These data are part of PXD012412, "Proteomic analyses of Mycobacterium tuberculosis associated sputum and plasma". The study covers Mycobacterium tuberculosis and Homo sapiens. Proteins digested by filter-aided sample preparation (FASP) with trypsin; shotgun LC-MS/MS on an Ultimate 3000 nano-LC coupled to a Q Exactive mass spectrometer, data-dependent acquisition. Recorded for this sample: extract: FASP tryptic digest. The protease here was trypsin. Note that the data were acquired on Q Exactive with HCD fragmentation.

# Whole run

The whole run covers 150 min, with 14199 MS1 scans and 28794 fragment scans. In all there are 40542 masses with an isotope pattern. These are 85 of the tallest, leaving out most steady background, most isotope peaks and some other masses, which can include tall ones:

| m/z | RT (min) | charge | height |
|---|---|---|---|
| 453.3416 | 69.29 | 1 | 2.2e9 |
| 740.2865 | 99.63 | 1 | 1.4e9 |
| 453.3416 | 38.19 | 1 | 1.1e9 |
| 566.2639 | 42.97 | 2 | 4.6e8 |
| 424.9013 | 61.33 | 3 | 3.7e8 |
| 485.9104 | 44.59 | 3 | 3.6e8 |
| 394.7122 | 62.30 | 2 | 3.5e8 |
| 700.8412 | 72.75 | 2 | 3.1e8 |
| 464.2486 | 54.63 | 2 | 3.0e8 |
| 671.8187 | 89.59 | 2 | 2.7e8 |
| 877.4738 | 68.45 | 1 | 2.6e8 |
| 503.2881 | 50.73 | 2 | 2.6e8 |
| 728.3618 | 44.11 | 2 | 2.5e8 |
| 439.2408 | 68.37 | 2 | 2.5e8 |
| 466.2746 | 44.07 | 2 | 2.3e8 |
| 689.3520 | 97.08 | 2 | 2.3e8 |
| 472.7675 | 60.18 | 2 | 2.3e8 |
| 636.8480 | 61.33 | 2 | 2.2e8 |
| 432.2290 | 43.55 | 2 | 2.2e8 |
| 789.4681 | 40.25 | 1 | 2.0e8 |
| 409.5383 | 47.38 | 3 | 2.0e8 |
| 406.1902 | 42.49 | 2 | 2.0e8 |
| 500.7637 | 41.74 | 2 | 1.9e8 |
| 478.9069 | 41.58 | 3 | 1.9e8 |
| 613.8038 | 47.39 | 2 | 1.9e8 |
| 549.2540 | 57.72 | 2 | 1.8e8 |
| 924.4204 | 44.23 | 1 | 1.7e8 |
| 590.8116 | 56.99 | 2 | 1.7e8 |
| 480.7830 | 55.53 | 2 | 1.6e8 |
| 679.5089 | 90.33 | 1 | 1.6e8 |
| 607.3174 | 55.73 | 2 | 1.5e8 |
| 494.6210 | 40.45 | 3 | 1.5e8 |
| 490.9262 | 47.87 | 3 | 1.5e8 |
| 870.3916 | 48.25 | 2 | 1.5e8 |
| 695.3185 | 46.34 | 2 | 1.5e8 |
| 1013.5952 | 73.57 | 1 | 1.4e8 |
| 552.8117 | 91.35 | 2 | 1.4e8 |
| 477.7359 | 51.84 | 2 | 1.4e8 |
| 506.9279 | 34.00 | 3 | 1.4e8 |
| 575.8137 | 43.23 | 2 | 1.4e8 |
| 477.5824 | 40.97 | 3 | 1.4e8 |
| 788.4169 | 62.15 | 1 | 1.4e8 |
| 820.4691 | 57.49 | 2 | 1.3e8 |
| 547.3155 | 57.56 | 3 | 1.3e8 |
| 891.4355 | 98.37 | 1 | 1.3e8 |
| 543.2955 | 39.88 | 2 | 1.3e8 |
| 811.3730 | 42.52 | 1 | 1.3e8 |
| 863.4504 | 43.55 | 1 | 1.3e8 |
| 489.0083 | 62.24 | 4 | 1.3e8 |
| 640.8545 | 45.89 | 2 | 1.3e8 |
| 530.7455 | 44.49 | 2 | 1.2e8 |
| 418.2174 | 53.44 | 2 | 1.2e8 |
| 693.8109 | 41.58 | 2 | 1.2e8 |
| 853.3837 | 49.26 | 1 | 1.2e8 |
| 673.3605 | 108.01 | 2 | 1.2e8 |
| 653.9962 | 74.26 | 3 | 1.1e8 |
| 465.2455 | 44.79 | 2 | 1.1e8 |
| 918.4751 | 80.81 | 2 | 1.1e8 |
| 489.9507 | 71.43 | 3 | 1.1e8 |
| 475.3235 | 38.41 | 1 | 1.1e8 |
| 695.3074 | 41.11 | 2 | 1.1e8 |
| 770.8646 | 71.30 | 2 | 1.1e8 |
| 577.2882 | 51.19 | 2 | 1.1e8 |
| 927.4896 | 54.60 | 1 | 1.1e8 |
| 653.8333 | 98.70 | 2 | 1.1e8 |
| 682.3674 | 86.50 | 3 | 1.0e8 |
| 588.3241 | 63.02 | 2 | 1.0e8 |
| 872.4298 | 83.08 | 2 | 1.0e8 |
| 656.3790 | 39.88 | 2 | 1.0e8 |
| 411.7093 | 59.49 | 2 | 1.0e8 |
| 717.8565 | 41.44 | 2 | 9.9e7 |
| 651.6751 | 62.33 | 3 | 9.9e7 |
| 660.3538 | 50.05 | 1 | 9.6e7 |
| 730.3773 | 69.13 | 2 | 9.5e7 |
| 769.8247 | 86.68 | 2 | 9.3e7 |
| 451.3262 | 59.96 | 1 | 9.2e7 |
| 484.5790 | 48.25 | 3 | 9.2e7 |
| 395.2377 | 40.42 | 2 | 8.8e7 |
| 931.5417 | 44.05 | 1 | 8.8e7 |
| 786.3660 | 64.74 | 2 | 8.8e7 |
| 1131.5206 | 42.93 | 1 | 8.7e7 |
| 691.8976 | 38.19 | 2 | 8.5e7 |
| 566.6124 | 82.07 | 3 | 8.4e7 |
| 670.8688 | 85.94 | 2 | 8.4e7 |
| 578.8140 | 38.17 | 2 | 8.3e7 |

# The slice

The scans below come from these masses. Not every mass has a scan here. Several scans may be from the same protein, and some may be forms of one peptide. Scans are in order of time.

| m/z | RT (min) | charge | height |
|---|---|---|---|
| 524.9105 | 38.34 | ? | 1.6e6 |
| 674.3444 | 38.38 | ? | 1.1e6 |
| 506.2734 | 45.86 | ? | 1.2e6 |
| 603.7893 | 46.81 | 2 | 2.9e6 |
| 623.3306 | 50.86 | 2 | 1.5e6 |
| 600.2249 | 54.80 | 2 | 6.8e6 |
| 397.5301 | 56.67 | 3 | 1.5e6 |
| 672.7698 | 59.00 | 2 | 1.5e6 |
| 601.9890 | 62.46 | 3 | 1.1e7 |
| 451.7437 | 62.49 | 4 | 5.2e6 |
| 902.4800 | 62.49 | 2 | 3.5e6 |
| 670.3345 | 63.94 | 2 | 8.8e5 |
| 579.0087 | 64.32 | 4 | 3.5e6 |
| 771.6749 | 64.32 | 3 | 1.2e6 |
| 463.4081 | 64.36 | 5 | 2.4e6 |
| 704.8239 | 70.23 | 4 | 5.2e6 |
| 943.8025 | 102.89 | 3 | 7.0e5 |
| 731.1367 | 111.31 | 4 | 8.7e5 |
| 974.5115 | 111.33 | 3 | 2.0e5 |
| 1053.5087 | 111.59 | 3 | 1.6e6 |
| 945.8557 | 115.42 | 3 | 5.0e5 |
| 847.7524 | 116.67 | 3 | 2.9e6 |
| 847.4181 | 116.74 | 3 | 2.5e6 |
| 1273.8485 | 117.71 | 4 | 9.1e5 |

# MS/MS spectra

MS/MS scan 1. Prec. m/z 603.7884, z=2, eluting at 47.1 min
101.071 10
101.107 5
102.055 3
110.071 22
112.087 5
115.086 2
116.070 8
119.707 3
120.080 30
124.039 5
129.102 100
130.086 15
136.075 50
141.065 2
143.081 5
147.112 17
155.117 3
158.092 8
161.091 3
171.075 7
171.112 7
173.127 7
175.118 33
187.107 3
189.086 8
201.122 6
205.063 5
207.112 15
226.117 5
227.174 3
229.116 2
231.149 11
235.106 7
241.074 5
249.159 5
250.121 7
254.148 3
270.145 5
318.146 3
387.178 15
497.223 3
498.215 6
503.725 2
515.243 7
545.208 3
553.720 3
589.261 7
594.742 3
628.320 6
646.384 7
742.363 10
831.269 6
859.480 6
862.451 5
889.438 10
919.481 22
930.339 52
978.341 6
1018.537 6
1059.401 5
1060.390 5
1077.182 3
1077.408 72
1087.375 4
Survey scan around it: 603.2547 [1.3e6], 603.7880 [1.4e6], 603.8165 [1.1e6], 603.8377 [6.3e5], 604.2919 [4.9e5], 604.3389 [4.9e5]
Best match: LGM(+15.99)FNIQHCK
Certainty: 0.99
Ion assignments: {"y1": 147.112, "y2": 250.121, "y3": 387.178, "y5": 628.320, "y6": 742.363, "y7": 889.438, "b2": 171.112, "b3": 318.146, "y1-H2O": 129.102, "y1-NH3": 130.086, "y4-H2O": 497.223, "y4-NH3": 498.215, "b3-CH4SO": 254.148, "imm Q": 101.071, "imm K": 101.107, "imm H": 110.071, "imm F": 120.080}

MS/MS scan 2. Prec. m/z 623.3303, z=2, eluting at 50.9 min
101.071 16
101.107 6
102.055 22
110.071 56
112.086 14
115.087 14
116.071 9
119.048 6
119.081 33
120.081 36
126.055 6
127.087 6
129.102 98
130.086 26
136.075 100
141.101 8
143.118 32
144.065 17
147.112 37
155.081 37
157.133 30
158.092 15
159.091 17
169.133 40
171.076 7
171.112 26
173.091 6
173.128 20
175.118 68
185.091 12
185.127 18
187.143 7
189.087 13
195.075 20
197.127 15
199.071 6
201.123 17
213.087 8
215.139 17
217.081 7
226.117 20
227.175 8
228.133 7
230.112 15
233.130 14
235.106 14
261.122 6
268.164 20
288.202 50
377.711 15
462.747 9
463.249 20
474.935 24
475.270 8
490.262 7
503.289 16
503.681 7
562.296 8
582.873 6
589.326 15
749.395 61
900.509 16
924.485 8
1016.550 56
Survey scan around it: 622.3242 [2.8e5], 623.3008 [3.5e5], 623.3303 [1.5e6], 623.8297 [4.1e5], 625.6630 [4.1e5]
Best match: TQPGLPYSQVR
Certainty: 0.90
Ion assignments: {"y1": 175.118, "y6": 749.395, "y9": 1016.550, "b2": 230.112, "y1-NH3": 158.092, "b2-NH3": 213.087, "internal-PGL": 268.164, "imm Q": 101.071, "imm R-NH3": 112.086, "imm Y": 136.075}

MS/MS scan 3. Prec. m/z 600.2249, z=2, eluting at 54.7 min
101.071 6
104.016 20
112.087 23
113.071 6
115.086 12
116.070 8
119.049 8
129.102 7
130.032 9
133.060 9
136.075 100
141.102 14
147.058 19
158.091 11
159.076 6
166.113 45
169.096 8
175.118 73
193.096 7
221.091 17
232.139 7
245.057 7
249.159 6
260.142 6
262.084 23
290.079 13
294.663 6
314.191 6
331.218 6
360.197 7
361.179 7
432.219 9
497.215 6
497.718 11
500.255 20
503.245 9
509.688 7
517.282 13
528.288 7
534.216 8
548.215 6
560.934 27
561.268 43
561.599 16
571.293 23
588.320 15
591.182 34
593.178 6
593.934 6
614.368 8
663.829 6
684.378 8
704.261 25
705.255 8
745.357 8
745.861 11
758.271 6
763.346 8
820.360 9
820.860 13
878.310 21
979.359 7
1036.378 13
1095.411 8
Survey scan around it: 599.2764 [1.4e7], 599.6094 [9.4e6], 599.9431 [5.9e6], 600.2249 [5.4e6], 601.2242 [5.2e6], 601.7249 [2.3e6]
Best match: not identified

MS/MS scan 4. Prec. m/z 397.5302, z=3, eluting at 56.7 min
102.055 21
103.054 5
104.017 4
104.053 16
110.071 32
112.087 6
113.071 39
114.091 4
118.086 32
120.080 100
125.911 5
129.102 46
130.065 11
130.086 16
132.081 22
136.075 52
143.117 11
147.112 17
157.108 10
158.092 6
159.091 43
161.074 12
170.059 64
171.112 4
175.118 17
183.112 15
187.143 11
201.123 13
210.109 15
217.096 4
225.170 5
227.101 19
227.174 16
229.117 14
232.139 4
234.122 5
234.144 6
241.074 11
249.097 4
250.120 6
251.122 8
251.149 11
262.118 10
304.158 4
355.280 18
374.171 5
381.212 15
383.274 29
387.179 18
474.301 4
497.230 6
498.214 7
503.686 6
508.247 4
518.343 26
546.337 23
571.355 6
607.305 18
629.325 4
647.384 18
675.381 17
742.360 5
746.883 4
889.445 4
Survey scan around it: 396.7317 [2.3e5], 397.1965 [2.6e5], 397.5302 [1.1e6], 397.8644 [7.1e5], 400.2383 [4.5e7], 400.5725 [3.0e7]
Relative to scan 1, this peptide measures about 15.99 Da lighter. The peaks in common include that scan's b2, y1, y2, y3 and y6.
Best match: LGMFNIQHCK
Certainty: 0.99
Ion assignments: {"y1": 147.112, "y2": 250.120, "y3": 387.179, "y6": 742.360, "b2": 171.112, "y1-H2O": 129.102, "y1-NH3": 130.086, "y4-NH3": 498.214, "a2": 143.117, "imm M": 104.053, "imm H": 110.071, "imm F": 120.080}

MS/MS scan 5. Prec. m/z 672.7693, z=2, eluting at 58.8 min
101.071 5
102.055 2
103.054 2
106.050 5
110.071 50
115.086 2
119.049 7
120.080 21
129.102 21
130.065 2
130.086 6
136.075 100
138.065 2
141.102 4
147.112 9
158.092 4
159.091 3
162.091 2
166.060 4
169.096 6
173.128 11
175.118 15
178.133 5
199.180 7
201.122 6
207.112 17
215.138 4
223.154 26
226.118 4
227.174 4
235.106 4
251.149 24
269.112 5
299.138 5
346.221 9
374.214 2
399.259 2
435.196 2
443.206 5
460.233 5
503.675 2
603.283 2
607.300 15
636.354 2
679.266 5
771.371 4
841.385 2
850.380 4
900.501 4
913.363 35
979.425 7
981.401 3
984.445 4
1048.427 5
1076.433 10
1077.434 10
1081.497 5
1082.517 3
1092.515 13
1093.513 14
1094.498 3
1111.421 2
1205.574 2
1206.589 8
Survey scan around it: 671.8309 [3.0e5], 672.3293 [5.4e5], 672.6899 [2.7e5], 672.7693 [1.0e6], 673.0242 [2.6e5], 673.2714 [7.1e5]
Best match: SFEDRYDYYS
Certainty: 0.50
Ion assignments: {"y1": 106.050, "y2": 269.112, "y7": 981.401, "b2": 235.106, "b7": 913.363, "b8": 1076.433, "a2": 207.112, "internal-DRY": 435.196, "imm E": 102.055, "imm F": 120.080, "imm Y": 136.075, "b8 M+1": 1077.434}

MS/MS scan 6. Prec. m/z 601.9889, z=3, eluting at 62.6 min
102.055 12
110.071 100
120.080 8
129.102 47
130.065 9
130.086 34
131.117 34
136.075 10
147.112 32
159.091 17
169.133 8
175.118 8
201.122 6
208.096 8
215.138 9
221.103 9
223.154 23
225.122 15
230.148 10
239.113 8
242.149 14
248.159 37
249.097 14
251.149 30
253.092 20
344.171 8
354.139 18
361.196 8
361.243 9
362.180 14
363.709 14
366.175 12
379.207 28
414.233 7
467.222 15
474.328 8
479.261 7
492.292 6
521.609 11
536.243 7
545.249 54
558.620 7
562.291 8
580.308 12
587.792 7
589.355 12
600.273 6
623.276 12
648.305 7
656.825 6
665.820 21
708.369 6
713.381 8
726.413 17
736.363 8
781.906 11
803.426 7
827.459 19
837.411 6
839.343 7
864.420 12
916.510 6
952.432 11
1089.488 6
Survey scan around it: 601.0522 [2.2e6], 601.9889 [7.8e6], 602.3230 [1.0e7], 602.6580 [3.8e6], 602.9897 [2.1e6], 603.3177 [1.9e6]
Best match: LQHLENELTHDIITK
Certainty: 0.99
Ion assignments: {"y1": 147.112, "y2": 248.159, "y3": 361.243, "y4": 474.328, "y5": 589.355, "y6": 726.413, "y6^2+": 363.709, "y7": 827.459, "y7^2+": 414.233, "y12^2+": 713.381, "y13^2+": 781.906, "y13^3+": 521.609, "b2": 242.149, "b3": 379.207, "b4": 492.292, "b7": 864.420, "b11^2+": 665.820, "y1-H2O": 129.102, "y1-NH3": 130.086, "y2-H2O": 230.148, "b2-NH3": 225.122, "b3-H2O": 361.196, "b3-NH3": 362.180, "internal-LT": 215.138, "internal-TH-H2O": 221.103, "internal-HL-CO": 223.154, "internal-TH": 239.113, "internal-HL": 251.149, "internal-HD": 253.092, "internal-THD": 354.139, "internal-HDI": 366.175, "internal-LTHD": 467.222, "internal-HDII": 479.261, "imm E": 102.055, "imm H": 110.071}

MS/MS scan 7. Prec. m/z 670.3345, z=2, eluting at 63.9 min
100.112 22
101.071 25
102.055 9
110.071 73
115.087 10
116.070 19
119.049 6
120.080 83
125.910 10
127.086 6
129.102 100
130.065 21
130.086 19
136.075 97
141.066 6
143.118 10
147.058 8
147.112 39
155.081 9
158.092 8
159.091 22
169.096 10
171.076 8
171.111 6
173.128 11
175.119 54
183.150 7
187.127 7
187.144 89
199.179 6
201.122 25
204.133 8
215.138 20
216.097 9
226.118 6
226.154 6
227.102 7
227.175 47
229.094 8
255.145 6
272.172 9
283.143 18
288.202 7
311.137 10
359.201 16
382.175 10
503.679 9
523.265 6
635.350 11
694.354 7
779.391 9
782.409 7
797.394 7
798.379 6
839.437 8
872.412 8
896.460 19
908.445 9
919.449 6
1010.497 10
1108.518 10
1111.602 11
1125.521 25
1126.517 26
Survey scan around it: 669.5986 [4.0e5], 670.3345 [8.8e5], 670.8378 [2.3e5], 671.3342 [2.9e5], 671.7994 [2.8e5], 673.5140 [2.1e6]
Best match: TLDNGGFYISPR
Certainty: 0.99
Ion assignments: {"y1": 175.119, "y2": 272.172, "y3": 359.201, "y5": 635.350, "y6": 782.409, "y7": 839.437, "y8": 896.460, "y9": 1010.497, "y10": 1125.521, "b2": 215.138, "y1-NH3": 158.092, "y2-NH3": 255.145, "y10-NH3": 1108.518, "a2": 187.144, "internal-NGG": 229.094, "imm F": 120.080, "imm Y": 136.075, "y10 M+1": 1126.517}

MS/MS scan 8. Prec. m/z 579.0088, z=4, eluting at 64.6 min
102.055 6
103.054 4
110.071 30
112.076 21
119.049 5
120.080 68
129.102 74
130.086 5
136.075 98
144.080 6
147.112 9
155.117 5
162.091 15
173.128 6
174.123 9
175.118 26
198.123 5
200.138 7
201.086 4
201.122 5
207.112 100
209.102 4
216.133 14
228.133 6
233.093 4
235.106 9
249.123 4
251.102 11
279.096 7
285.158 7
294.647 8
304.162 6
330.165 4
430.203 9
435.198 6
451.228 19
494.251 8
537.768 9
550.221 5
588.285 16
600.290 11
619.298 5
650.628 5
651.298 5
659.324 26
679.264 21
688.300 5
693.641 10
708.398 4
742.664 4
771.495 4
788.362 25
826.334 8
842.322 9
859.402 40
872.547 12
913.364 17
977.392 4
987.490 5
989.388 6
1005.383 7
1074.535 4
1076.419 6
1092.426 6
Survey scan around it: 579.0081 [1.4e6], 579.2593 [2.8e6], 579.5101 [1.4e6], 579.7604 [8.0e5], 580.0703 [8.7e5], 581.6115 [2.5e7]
Best match: SFEDRYDYYSKAEAHFER
Certainty: 0.99
Ion assignments: {"y1": 175.118, "y2": 304.162, "y3": 451.228, "y4": 588.285, "y4^2+": 294.647, "y5": 659.324, "y5^2+": 330.165, "y6": 788.362, "y7": 859.402, "y7^2+": 430.203, "y8": 987.490, "y8^2+": 494.251, "y9": 1074.535, "y9^2+": 537.768, "y10^2+": 619.298, "y15^3+": 650.628, "y16^3+": 693.641, "y17^3+": 742.664, "b2": 235.106, "b7": 913.364, "b8": 1076.419, "a2": 207.112, "internal-SK-H2O": 198.123, "internal-KA": 200.138, "internal-AE": 201.086, "internal-AH": 209.102, "internal-SK": 216.133, "internal-YS-H2O": 233.093, "internal-YS": 251.102, "internal-YD": 279.096, "internal-DRY": 435.198, "internal-DRYD": 550.221, "imm E": 102.055, "imm H": 110.071, "imm F": 120.080, "imm Y": 136.075}

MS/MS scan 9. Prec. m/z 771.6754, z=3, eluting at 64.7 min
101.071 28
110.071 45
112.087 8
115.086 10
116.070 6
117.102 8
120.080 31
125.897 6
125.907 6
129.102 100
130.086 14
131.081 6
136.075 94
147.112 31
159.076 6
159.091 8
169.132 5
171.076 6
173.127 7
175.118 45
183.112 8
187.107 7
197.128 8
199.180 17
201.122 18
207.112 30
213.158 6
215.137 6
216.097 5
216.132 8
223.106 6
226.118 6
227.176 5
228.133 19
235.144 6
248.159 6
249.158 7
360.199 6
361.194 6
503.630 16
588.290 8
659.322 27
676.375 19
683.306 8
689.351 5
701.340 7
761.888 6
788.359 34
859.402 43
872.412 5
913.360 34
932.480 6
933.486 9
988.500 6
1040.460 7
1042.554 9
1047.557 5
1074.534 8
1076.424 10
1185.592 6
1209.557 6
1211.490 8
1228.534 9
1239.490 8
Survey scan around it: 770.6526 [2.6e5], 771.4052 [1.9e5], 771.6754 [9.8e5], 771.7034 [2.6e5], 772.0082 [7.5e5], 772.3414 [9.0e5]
Same neutral mass as scan 8, in a different charge state and at about the same time. Recurring here: that scan's b7, b8, y1, y4, y5, y6, y7 and y9.
Best match: SFEDRYDYYSKAEAHFER
Certainty: 0.99
Ion assignments: {"y1": 175.118, "y3^2+": 226.118, "y4": 588.290, "y5": 659.322, "y6": 788.359, "y7": 859.402, "y9": 1074.534, "b7": 913.360, "b8": 1076.424, "b9": 1239.490, "a2": 207.112, "a9": 1211.490, "internal-SK": 216.132, "imm H": 110.071, "imm R-NH3": 112.087, "imm F": 120.080, "imm Y": 136.075}

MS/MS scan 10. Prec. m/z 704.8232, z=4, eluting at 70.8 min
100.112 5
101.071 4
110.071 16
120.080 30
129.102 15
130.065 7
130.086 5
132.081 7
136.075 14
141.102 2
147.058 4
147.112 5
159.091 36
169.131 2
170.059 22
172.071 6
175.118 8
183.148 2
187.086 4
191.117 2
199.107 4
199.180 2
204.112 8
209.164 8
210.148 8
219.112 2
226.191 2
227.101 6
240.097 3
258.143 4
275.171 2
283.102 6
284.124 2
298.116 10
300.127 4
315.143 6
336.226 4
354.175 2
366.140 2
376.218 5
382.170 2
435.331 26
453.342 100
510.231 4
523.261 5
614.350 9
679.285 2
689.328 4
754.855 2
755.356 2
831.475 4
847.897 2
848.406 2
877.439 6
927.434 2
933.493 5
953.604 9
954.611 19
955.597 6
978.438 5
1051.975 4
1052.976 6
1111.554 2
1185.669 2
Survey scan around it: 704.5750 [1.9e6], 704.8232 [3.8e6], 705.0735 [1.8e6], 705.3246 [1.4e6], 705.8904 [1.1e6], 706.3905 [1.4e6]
Best match: WQEGNVFSC(+71.04)SVMHEALHNHYTQK
Certainty: 0.40
Ion assignments: {"y1": 147.112, "y2": 275.171, "y3": 376.218, "y7": 927.434, "y9": 1111.554, "y11^2+": 689.328, "y12^2+": 754.855, "y14^2+": 847.897, "y16^2+": 978.438, "y17^2+": 1051.975, "b2": 315.143, "y1-H2O": 129.102, "y1-NH3": 130.086, "y2-NH3": 258.143, "b2-NH3": 298.116, "imm Q": 101.071, "imm H": 110.071, "imm F": 120.080, "imm Y": 136.075, "imm W": 159.091, "y12^2+ M+1": 755.356, "y14^2+ M+1": 848.406}

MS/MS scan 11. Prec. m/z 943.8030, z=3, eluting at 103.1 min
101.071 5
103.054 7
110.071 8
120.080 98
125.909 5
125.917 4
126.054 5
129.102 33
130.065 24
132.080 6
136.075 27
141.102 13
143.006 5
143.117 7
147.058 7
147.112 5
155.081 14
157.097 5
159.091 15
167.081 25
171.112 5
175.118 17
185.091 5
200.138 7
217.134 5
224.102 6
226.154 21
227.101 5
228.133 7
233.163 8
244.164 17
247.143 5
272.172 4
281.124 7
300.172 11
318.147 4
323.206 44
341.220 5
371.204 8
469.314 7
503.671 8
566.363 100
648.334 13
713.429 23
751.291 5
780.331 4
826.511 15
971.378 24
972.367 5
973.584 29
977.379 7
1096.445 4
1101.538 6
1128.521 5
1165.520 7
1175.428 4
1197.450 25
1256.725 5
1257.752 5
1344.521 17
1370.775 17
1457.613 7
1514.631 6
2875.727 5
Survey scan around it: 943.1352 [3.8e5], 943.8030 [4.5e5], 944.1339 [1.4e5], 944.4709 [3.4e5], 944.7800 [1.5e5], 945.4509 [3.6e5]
Best match: YGPPCPSCPAPEFLGGPSVFLFPPKPK
Certainty: 0.90
Ion assignments: {"y1": 147.112, "y2": 244.164, "y4": 469.314, "y5": 566.363, "y6": 713.429, "y7": 826.511, "y8": 973.584, "y11": 1256.725, "y13": 1370.775, "b3": 318.147, "y1-H2O": 129.102, "y2-H2O": 226.154, "internal-LG-CO": 143.117, "internal-GP": 155.081, "internal-PS-CO": 157.097, "internal-PS-H2O": 167.081, "internal-LG": 171.112, "internal-PS": 185.091, "internal-PE": 227.101, "internal-LGG": 228.133, "internal-VF": 247.143, "internal-PPK": 323.206, "imm F": 120.080, "imm Y": 136.075}

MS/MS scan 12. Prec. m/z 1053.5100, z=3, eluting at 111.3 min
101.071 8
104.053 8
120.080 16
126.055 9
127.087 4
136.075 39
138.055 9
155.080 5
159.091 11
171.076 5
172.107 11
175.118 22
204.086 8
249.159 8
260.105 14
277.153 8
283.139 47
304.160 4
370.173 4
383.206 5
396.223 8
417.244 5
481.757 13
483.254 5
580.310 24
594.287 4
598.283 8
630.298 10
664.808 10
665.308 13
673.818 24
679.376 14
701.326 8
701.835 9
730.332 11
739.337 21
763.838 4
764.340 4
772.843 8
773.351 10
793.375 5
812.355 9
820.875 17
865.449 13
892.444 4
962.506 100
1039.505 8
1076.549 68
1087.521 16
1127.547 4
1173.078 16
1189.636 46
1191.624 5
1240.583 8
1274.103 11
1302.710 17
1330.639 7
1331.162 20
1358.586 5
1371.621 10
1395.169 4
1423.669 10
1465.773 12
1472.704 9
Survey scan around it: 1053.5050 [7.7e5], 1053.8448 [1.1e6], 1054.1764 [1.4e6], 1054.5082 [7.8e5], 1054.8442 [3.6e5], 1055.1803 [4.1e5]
Best match: ESPGQLSDYRVENSMYIINPWVYLER
Certainty: 0.99
Ion assignments: {"y1": 175.118, "y2": 304.160, "y3": 417.244, "y4": 580.310, "y5": 679.376, "y6": 865.449, "y7": 962.506, "y7^2+": 481.757, "y8": 1076.549, "y9": 1189.636, "y10": 1302.710, "y11": 1465.773, "y18^2+": 1173.078, "y20^2+": 1274.103, "y21^2+": 1330.639, "b21^2+": 1240.583, "b23^2+": 1371.621, "b6-H2O": 594.287, "b14-H2O^2+": 772.843, "b14-NH3^2+": 773.351, "internal-PG-CO": 127.087, "internal-PG": 155.080, "internal-YI-CO": 249.159, "internal-YI": 277.153, "internal-PGQ": 283.139, "internal-SPGQ": 370.173, "internal-PWV": 383.206, "internal-PGQL": 396.223, "internal-PGQLS": 483.254, "internal-PGQLSD": 598.283, "imm Q": 101.071, "imm M": 104.053, "imm Y": 136.075, "imm W": 159.091}

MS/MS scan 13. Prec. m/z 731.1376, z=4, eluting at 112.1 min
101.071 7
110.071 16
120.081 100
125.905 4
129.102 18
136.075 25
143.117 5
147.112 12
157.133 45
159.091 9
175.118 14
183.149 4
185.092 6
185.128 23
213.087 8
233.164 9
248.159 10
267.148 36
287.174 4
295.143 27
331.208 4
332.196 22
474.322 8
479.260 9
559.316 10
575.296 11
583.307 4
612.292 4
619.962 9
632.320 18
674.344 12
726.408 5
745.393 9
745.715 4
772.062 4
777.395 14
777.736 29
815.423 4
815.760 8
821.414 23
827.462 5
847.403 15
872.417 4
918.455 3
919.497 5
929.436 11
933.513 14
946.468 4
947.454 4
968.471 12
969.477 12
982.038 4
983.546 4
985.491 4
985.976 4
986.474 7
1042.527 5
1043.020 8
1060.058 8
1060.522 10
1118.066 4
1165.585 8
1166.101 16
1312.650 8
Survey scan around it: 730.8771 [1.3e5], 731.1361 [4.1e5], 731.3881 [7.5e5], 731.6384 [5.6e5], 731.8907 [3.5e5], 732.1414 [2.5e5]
Against scan 6, this peptide measures about 1117.58 Da heavier. The peaks in common include scan 6's y1, y2, y4, y6 and y7.
Best match: AIFFLPDEGKLQHLENELTHDIITK
Certainty: 0.90
Ion assignments: {"y1": 147.112, "y2": 248.159, "y4": 474.322, "y6": 726.408, "y7": 827.462, "y11": 1312.650, "y20^2+": 1165.585, "y20^3+": 777.395, "b2": 185.128, "b3": 332.196, "b4": 479.260, "y1-H2O": 129.102, "y10-H2O^2+": 583.307, "b16-NH3^2+": 918.455, "a2": 157.133, "imm Q": 101.071, "imm H": 110.071, "imm F": 120.081, "y20^3+ M+1": 777.736}

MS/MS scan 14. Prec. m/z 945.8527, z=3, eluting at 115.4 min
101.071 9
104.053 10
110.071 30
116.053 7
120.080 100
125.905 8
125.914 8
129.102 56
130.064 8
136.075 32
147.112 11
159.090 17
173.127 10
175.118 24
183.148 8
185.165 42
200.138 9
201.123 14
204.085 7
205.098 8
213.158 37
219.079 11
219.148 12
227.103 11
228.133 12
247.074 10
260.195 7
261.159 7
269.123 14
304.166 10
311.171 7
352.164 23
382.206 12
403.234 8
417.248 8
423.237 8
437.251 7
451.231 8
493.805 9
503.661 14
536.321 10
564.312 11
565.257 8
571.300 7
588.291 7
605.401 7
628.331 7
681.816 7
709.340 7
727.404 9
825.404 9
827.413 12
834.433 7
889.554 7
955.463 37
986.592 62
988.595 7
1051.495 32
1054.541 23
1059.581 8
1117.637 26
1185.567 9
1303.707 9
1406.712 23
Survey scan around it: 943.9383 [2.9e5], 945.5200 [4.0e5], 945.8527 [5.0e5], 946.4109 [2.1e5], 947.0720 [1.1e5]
Best match: VLFGFVPETKEELQVMPGNIVFVLK with an M+2 precursor
Certainty: 0.75
Next best: VLFGFVPETKEELQ(+0.98)VMPGNIVFVLK with an M+1 precursor (prob. 0.15)
A deamidated peptide is hard to tell from a heavier isotope of the unmodified one.
Ion assignments (top candidate): {"y1": 147.112, "y2": 260.195, "y5": 605.401, "y8": 889.554, "y9": 986.592, "y9^2+": 493.805, "y10": 1117.637, "b2": 213.158, "b4": 417.248, "b5": 564.312, "y1-H2O": 129.102, "a2": 185.165, "a5": 536.321, "internal-PGN": 269.123, "internal-GFV": 304.166, "internal-FGF": 352.164, "internal-PGNI": 382.206, "internal-FGFV": 451.231, "imm Q": 101.071, "imm M": 104.053, "imm F": 120.080}

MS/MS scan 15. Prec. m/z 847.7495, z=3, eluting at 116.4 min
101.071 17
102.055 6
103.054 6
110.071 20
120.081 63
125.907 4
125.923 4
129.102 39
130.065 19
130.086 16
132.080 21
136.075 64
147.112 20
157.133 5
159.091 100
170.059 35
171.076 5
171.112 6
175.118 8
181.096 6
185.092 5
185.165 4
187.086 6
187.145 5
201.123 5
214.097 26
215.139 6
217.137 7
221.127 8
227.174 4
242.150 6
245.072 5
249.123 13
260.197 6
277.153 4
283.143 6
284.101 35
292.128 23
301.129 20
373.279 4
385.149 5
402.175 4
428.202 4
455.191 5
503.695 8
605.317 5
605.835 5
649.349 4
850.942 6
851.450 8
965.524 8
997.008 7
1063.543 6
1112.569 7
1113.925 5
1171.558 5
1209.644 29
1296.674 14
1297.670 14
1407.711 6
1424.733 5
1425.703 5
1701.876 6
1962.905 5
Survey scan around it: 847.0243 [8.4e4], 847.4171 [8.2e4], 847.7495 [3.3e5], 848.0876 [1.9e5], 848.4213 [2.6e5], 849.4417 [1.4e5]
Best match: WNTFYQYLQSPFSKFDDLLK with an M+1 precursor
Certainty: 0.55
Next best: WNTFYQ(+0.98)YLQSPFSKFDDLLK (prob. 0.25); WNTFYQYLQ(+0.98)SPFSKFDDLLK (prob. 0.05)
Ion assignments (top candidate): {"y1": 147.112, "y2": 260.197, "y3": 373.279, "y3^2+": 187.145, "y8": 965.524, "y10": 1209.644, "y11": 1296.674, "y12": 1424.733, "y14^2+": 850.942, "b2": 301.129, "b3": 402.175, "y1-H2O": 129.102, "y1-NH3": 130.086, "y12-NH3": 1407.711, "b2-NH3": 284.101, "b3-NH3": 385.149, "internal-SP": 185.092, "internal-TF-CO": 221.127, "internal-LL": 227.174, "internal-LQ": 242.150, "internal-TF": 249.123, "internal-YL": 277.153, "internal-YQ": 292.128, "internal-YQY": 455.191, "imm Q": 101.071, "imm F": 120.081, "imm Y": 136.075, "imm W": 159.091, "y14^2+ M+1": 851.450, "y11 M+1": 1297.670}

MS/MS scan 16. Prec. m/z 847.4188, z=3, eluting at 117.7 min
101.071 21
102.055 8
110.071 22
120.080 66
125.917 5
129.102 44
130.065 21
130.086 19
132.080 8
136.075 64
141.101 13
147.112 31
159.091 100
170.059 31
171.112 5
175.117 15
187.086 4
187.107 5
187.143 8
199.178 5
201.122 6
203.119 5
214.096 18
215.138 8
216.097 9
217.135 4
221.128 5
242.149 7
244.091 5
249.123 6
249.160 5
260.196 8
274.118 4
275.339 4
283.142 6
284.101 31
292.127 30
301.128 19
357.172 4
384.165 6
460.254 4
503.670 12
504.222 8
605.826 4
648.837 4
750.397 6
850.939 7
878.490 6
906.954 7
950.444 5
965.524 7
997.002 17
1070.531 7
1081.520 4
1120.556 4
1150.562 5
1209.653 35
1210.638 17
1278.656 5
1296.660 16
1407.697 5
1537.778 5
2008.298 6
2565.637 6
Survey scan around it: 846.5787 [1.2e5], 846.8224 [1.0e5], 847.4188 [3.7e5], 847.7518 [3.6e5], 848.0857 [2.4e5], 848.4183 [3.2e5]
Best match: WNTFYQYLQSPFSKFDDLLK
Certainty: 0.99
Ion assignments: {"y1": 147.112, "y2": 260.196, "y3^2+": 187.143, "y6": 750.397, "y7": 878.490, "y8": 965.524, "y10": 1209.653, "y11": 1296.660, "y11^2+": 648.837, "y14^2+": 850.939, "y18^2+": 1120.556, "b2": 301.128, "y1-H2O": 129.102, "y1-NH3": 130.086, "y11-H2O": 1278.656, "y12-NH3": 1407.697, "b2-NH3": 284.101, "b3-H2O": 384.165, "internal-NT": 216.097, "internal-TF-CO": 221.128, "internal-LQ": 242.149, "internal-TF": 249.123, "internal-YQ": 292.127, "internal-PFSK": 460.254, "imm Q": 101.071, "imm F": 120.080, "imm Y": 136.075, "imm W": 159.091}

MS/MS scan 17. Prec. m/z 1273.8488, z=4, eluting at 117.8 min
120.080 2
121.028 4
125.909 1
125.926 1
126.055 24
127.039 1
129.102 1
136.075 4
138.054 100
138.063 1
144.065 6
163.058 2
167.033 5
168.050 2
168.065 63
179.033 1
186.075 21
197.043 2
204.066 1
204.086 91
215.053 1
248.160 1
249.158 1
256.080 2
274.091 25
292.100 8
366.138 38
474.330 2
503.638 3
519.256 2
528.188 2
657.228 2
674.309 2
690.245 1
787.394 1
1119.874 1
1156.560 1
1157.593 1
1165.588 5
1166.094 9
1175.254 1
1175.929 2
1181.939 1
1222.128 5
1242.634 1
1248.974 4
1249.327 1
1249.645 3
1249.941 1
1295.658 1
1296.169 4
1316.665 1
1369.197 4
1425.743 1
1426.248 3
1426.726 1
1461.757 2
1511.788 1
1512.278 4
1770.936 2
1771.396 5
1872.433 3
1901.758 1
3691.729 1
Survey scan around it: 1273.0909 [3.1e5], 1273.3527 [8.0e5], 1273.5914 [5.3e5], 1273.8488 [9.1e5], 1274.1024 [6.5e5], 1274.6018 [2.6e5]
Best match: YLGNATAIFFLPDEGKLQHLENELTHDIITK carrying about 1550 Da of N-glycan of unsettled composition, taking the precursor as the M+2 isotope peak
Certainty: 0.90
Ion assignments: {"y2": 248.160, "y4": 474.330, "y12": 1425.743, "y20^2+": 1165.588, "y21^2+": 1222.128, "y22^2+": 1295.658, "y23^2+": 1369.197, "y26^2+": 1511.788, "b5": 519.256, "y1-H2O": 129.102, "b7-NH3": 674.309, "b8-NH3": 787.394, "a2": 249.158, "HexNAc fragment": 138.054, "HexNAc fragment": 144.065, "HexNAc-2H2O": 168.065, "HexNAc-H2O": 186.075, "HexNAc": 204.086, "HexHexNAc": 366.138, "Hex2HexNAc": 528.188, "Y0^2+": 1770.936, "Y1^2+": 1872.433, "imm F": 120.080, "imm Y": 136.075, "y20^2+ M+1": 1166.094, "y26^2+ M+1": 1512.278}

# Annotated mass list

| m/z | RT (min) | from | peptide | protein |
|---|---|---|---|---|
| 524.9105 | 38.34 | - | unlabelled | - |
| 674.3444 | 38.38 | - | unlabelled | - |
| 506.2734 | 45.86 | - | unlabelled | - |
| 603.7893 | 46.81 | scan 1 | LGM(+15.99)FNIQHCK | SERPINA1 |
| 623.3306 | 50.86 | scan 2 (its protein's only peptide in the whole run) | TQPGLPYSQVR | NCF2 (rests on one peptide) |
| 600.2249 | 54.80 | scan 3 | unlabelled | - |
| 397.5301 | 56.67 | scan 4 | LGMFNIQHCK | SERPINA1 |
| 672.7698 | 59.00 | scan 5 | SFEDRYDYYS (uncertain) | LEG1, if the peptide is right |
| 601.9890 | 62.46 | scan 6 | LQHLENELTHDIITK | SERPINA1 |
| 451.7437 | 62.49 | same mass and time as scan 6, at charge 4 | LQHLENELTHDIITK | SERPINA1 |
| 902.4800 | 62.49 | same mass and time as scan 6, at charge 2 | LQHLENELTHDIITK | SERPINA1 |
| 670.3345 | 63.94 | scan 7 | TLDNGGFYISPR | HCK |
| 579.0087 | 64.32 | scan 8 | SFEDRYDYYSKAEAHFER | LEG1 |
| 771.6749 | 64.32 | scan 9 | SFEDRYDYYSKAEAHFER | LEG1 |
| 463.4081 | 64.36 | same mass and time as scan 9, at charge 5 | SFEDRYDYYSKAEAHFER | LEG1 |
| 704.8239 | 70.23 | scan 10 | WQEGNVFSC(+71.04)SVMHEALHNHYTQK (only a guess) | IGHG4, if the peptide is right |
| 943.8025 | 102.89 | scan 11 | YGPPCPSCPAPEFLGGPSVFLFPPKPK | IGHG4 |
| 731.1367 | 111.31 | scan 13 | AIFFLPDEGKLQHLENELTHDIITK | SERPINA1 |
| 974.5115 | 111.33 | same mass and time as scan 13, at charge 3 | AIFFLPDEGKLQHLENELTHDIITK | SERPINA1 |
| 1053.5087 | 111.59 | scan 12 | ESPGQLSDYRVENSMYIINPWVYLER | LEG1 |
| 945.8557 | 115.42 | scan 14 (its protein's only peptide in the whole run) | VLFGFVPETKEELQVMPGNIVFVLK with an M+2 precursor (uncertain) | NCF2 (rests on one peptide) |
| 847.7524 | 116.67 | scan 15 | WNTFYQYLQSPFSKFDDLLK with an M+1 precursor (modification uncertain) | LEG1 |
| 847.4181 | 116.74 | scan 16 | WNTFYQYLQSPFSKFDDLLK | LEG1 |
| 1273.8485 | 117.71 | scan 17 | YLGNATAIFFLPDEGKLQHLENELTHDIITK with an N-glycan of about 1550 Da, composition not settled, taking the precursor as the M+2 isotope peak | SERPINA1 |

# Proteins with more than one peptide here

- Scans 1, 4, 6, 13 and 17: 4 peptides of Alpha-1-antitrypsin (SERPINA1, P01009). These scans cover residues 248-257 and 268-298 of its 418 residues.
- Scans 2 and 14: 2 peptides of Neutrophil cytosol factor 2 (NCF2, P19878). These scans cover residues 247-271 and 366-376 of its 526 residues.
- Scans 8, 9, 12, 15 and 16: 3 peptides of Protein LEG1 homolog (LEG1, Q6P5S2). These scans cover residues 35-60, 186-205 and 221-238 of its 330 residues. Scan 5 may belong here too.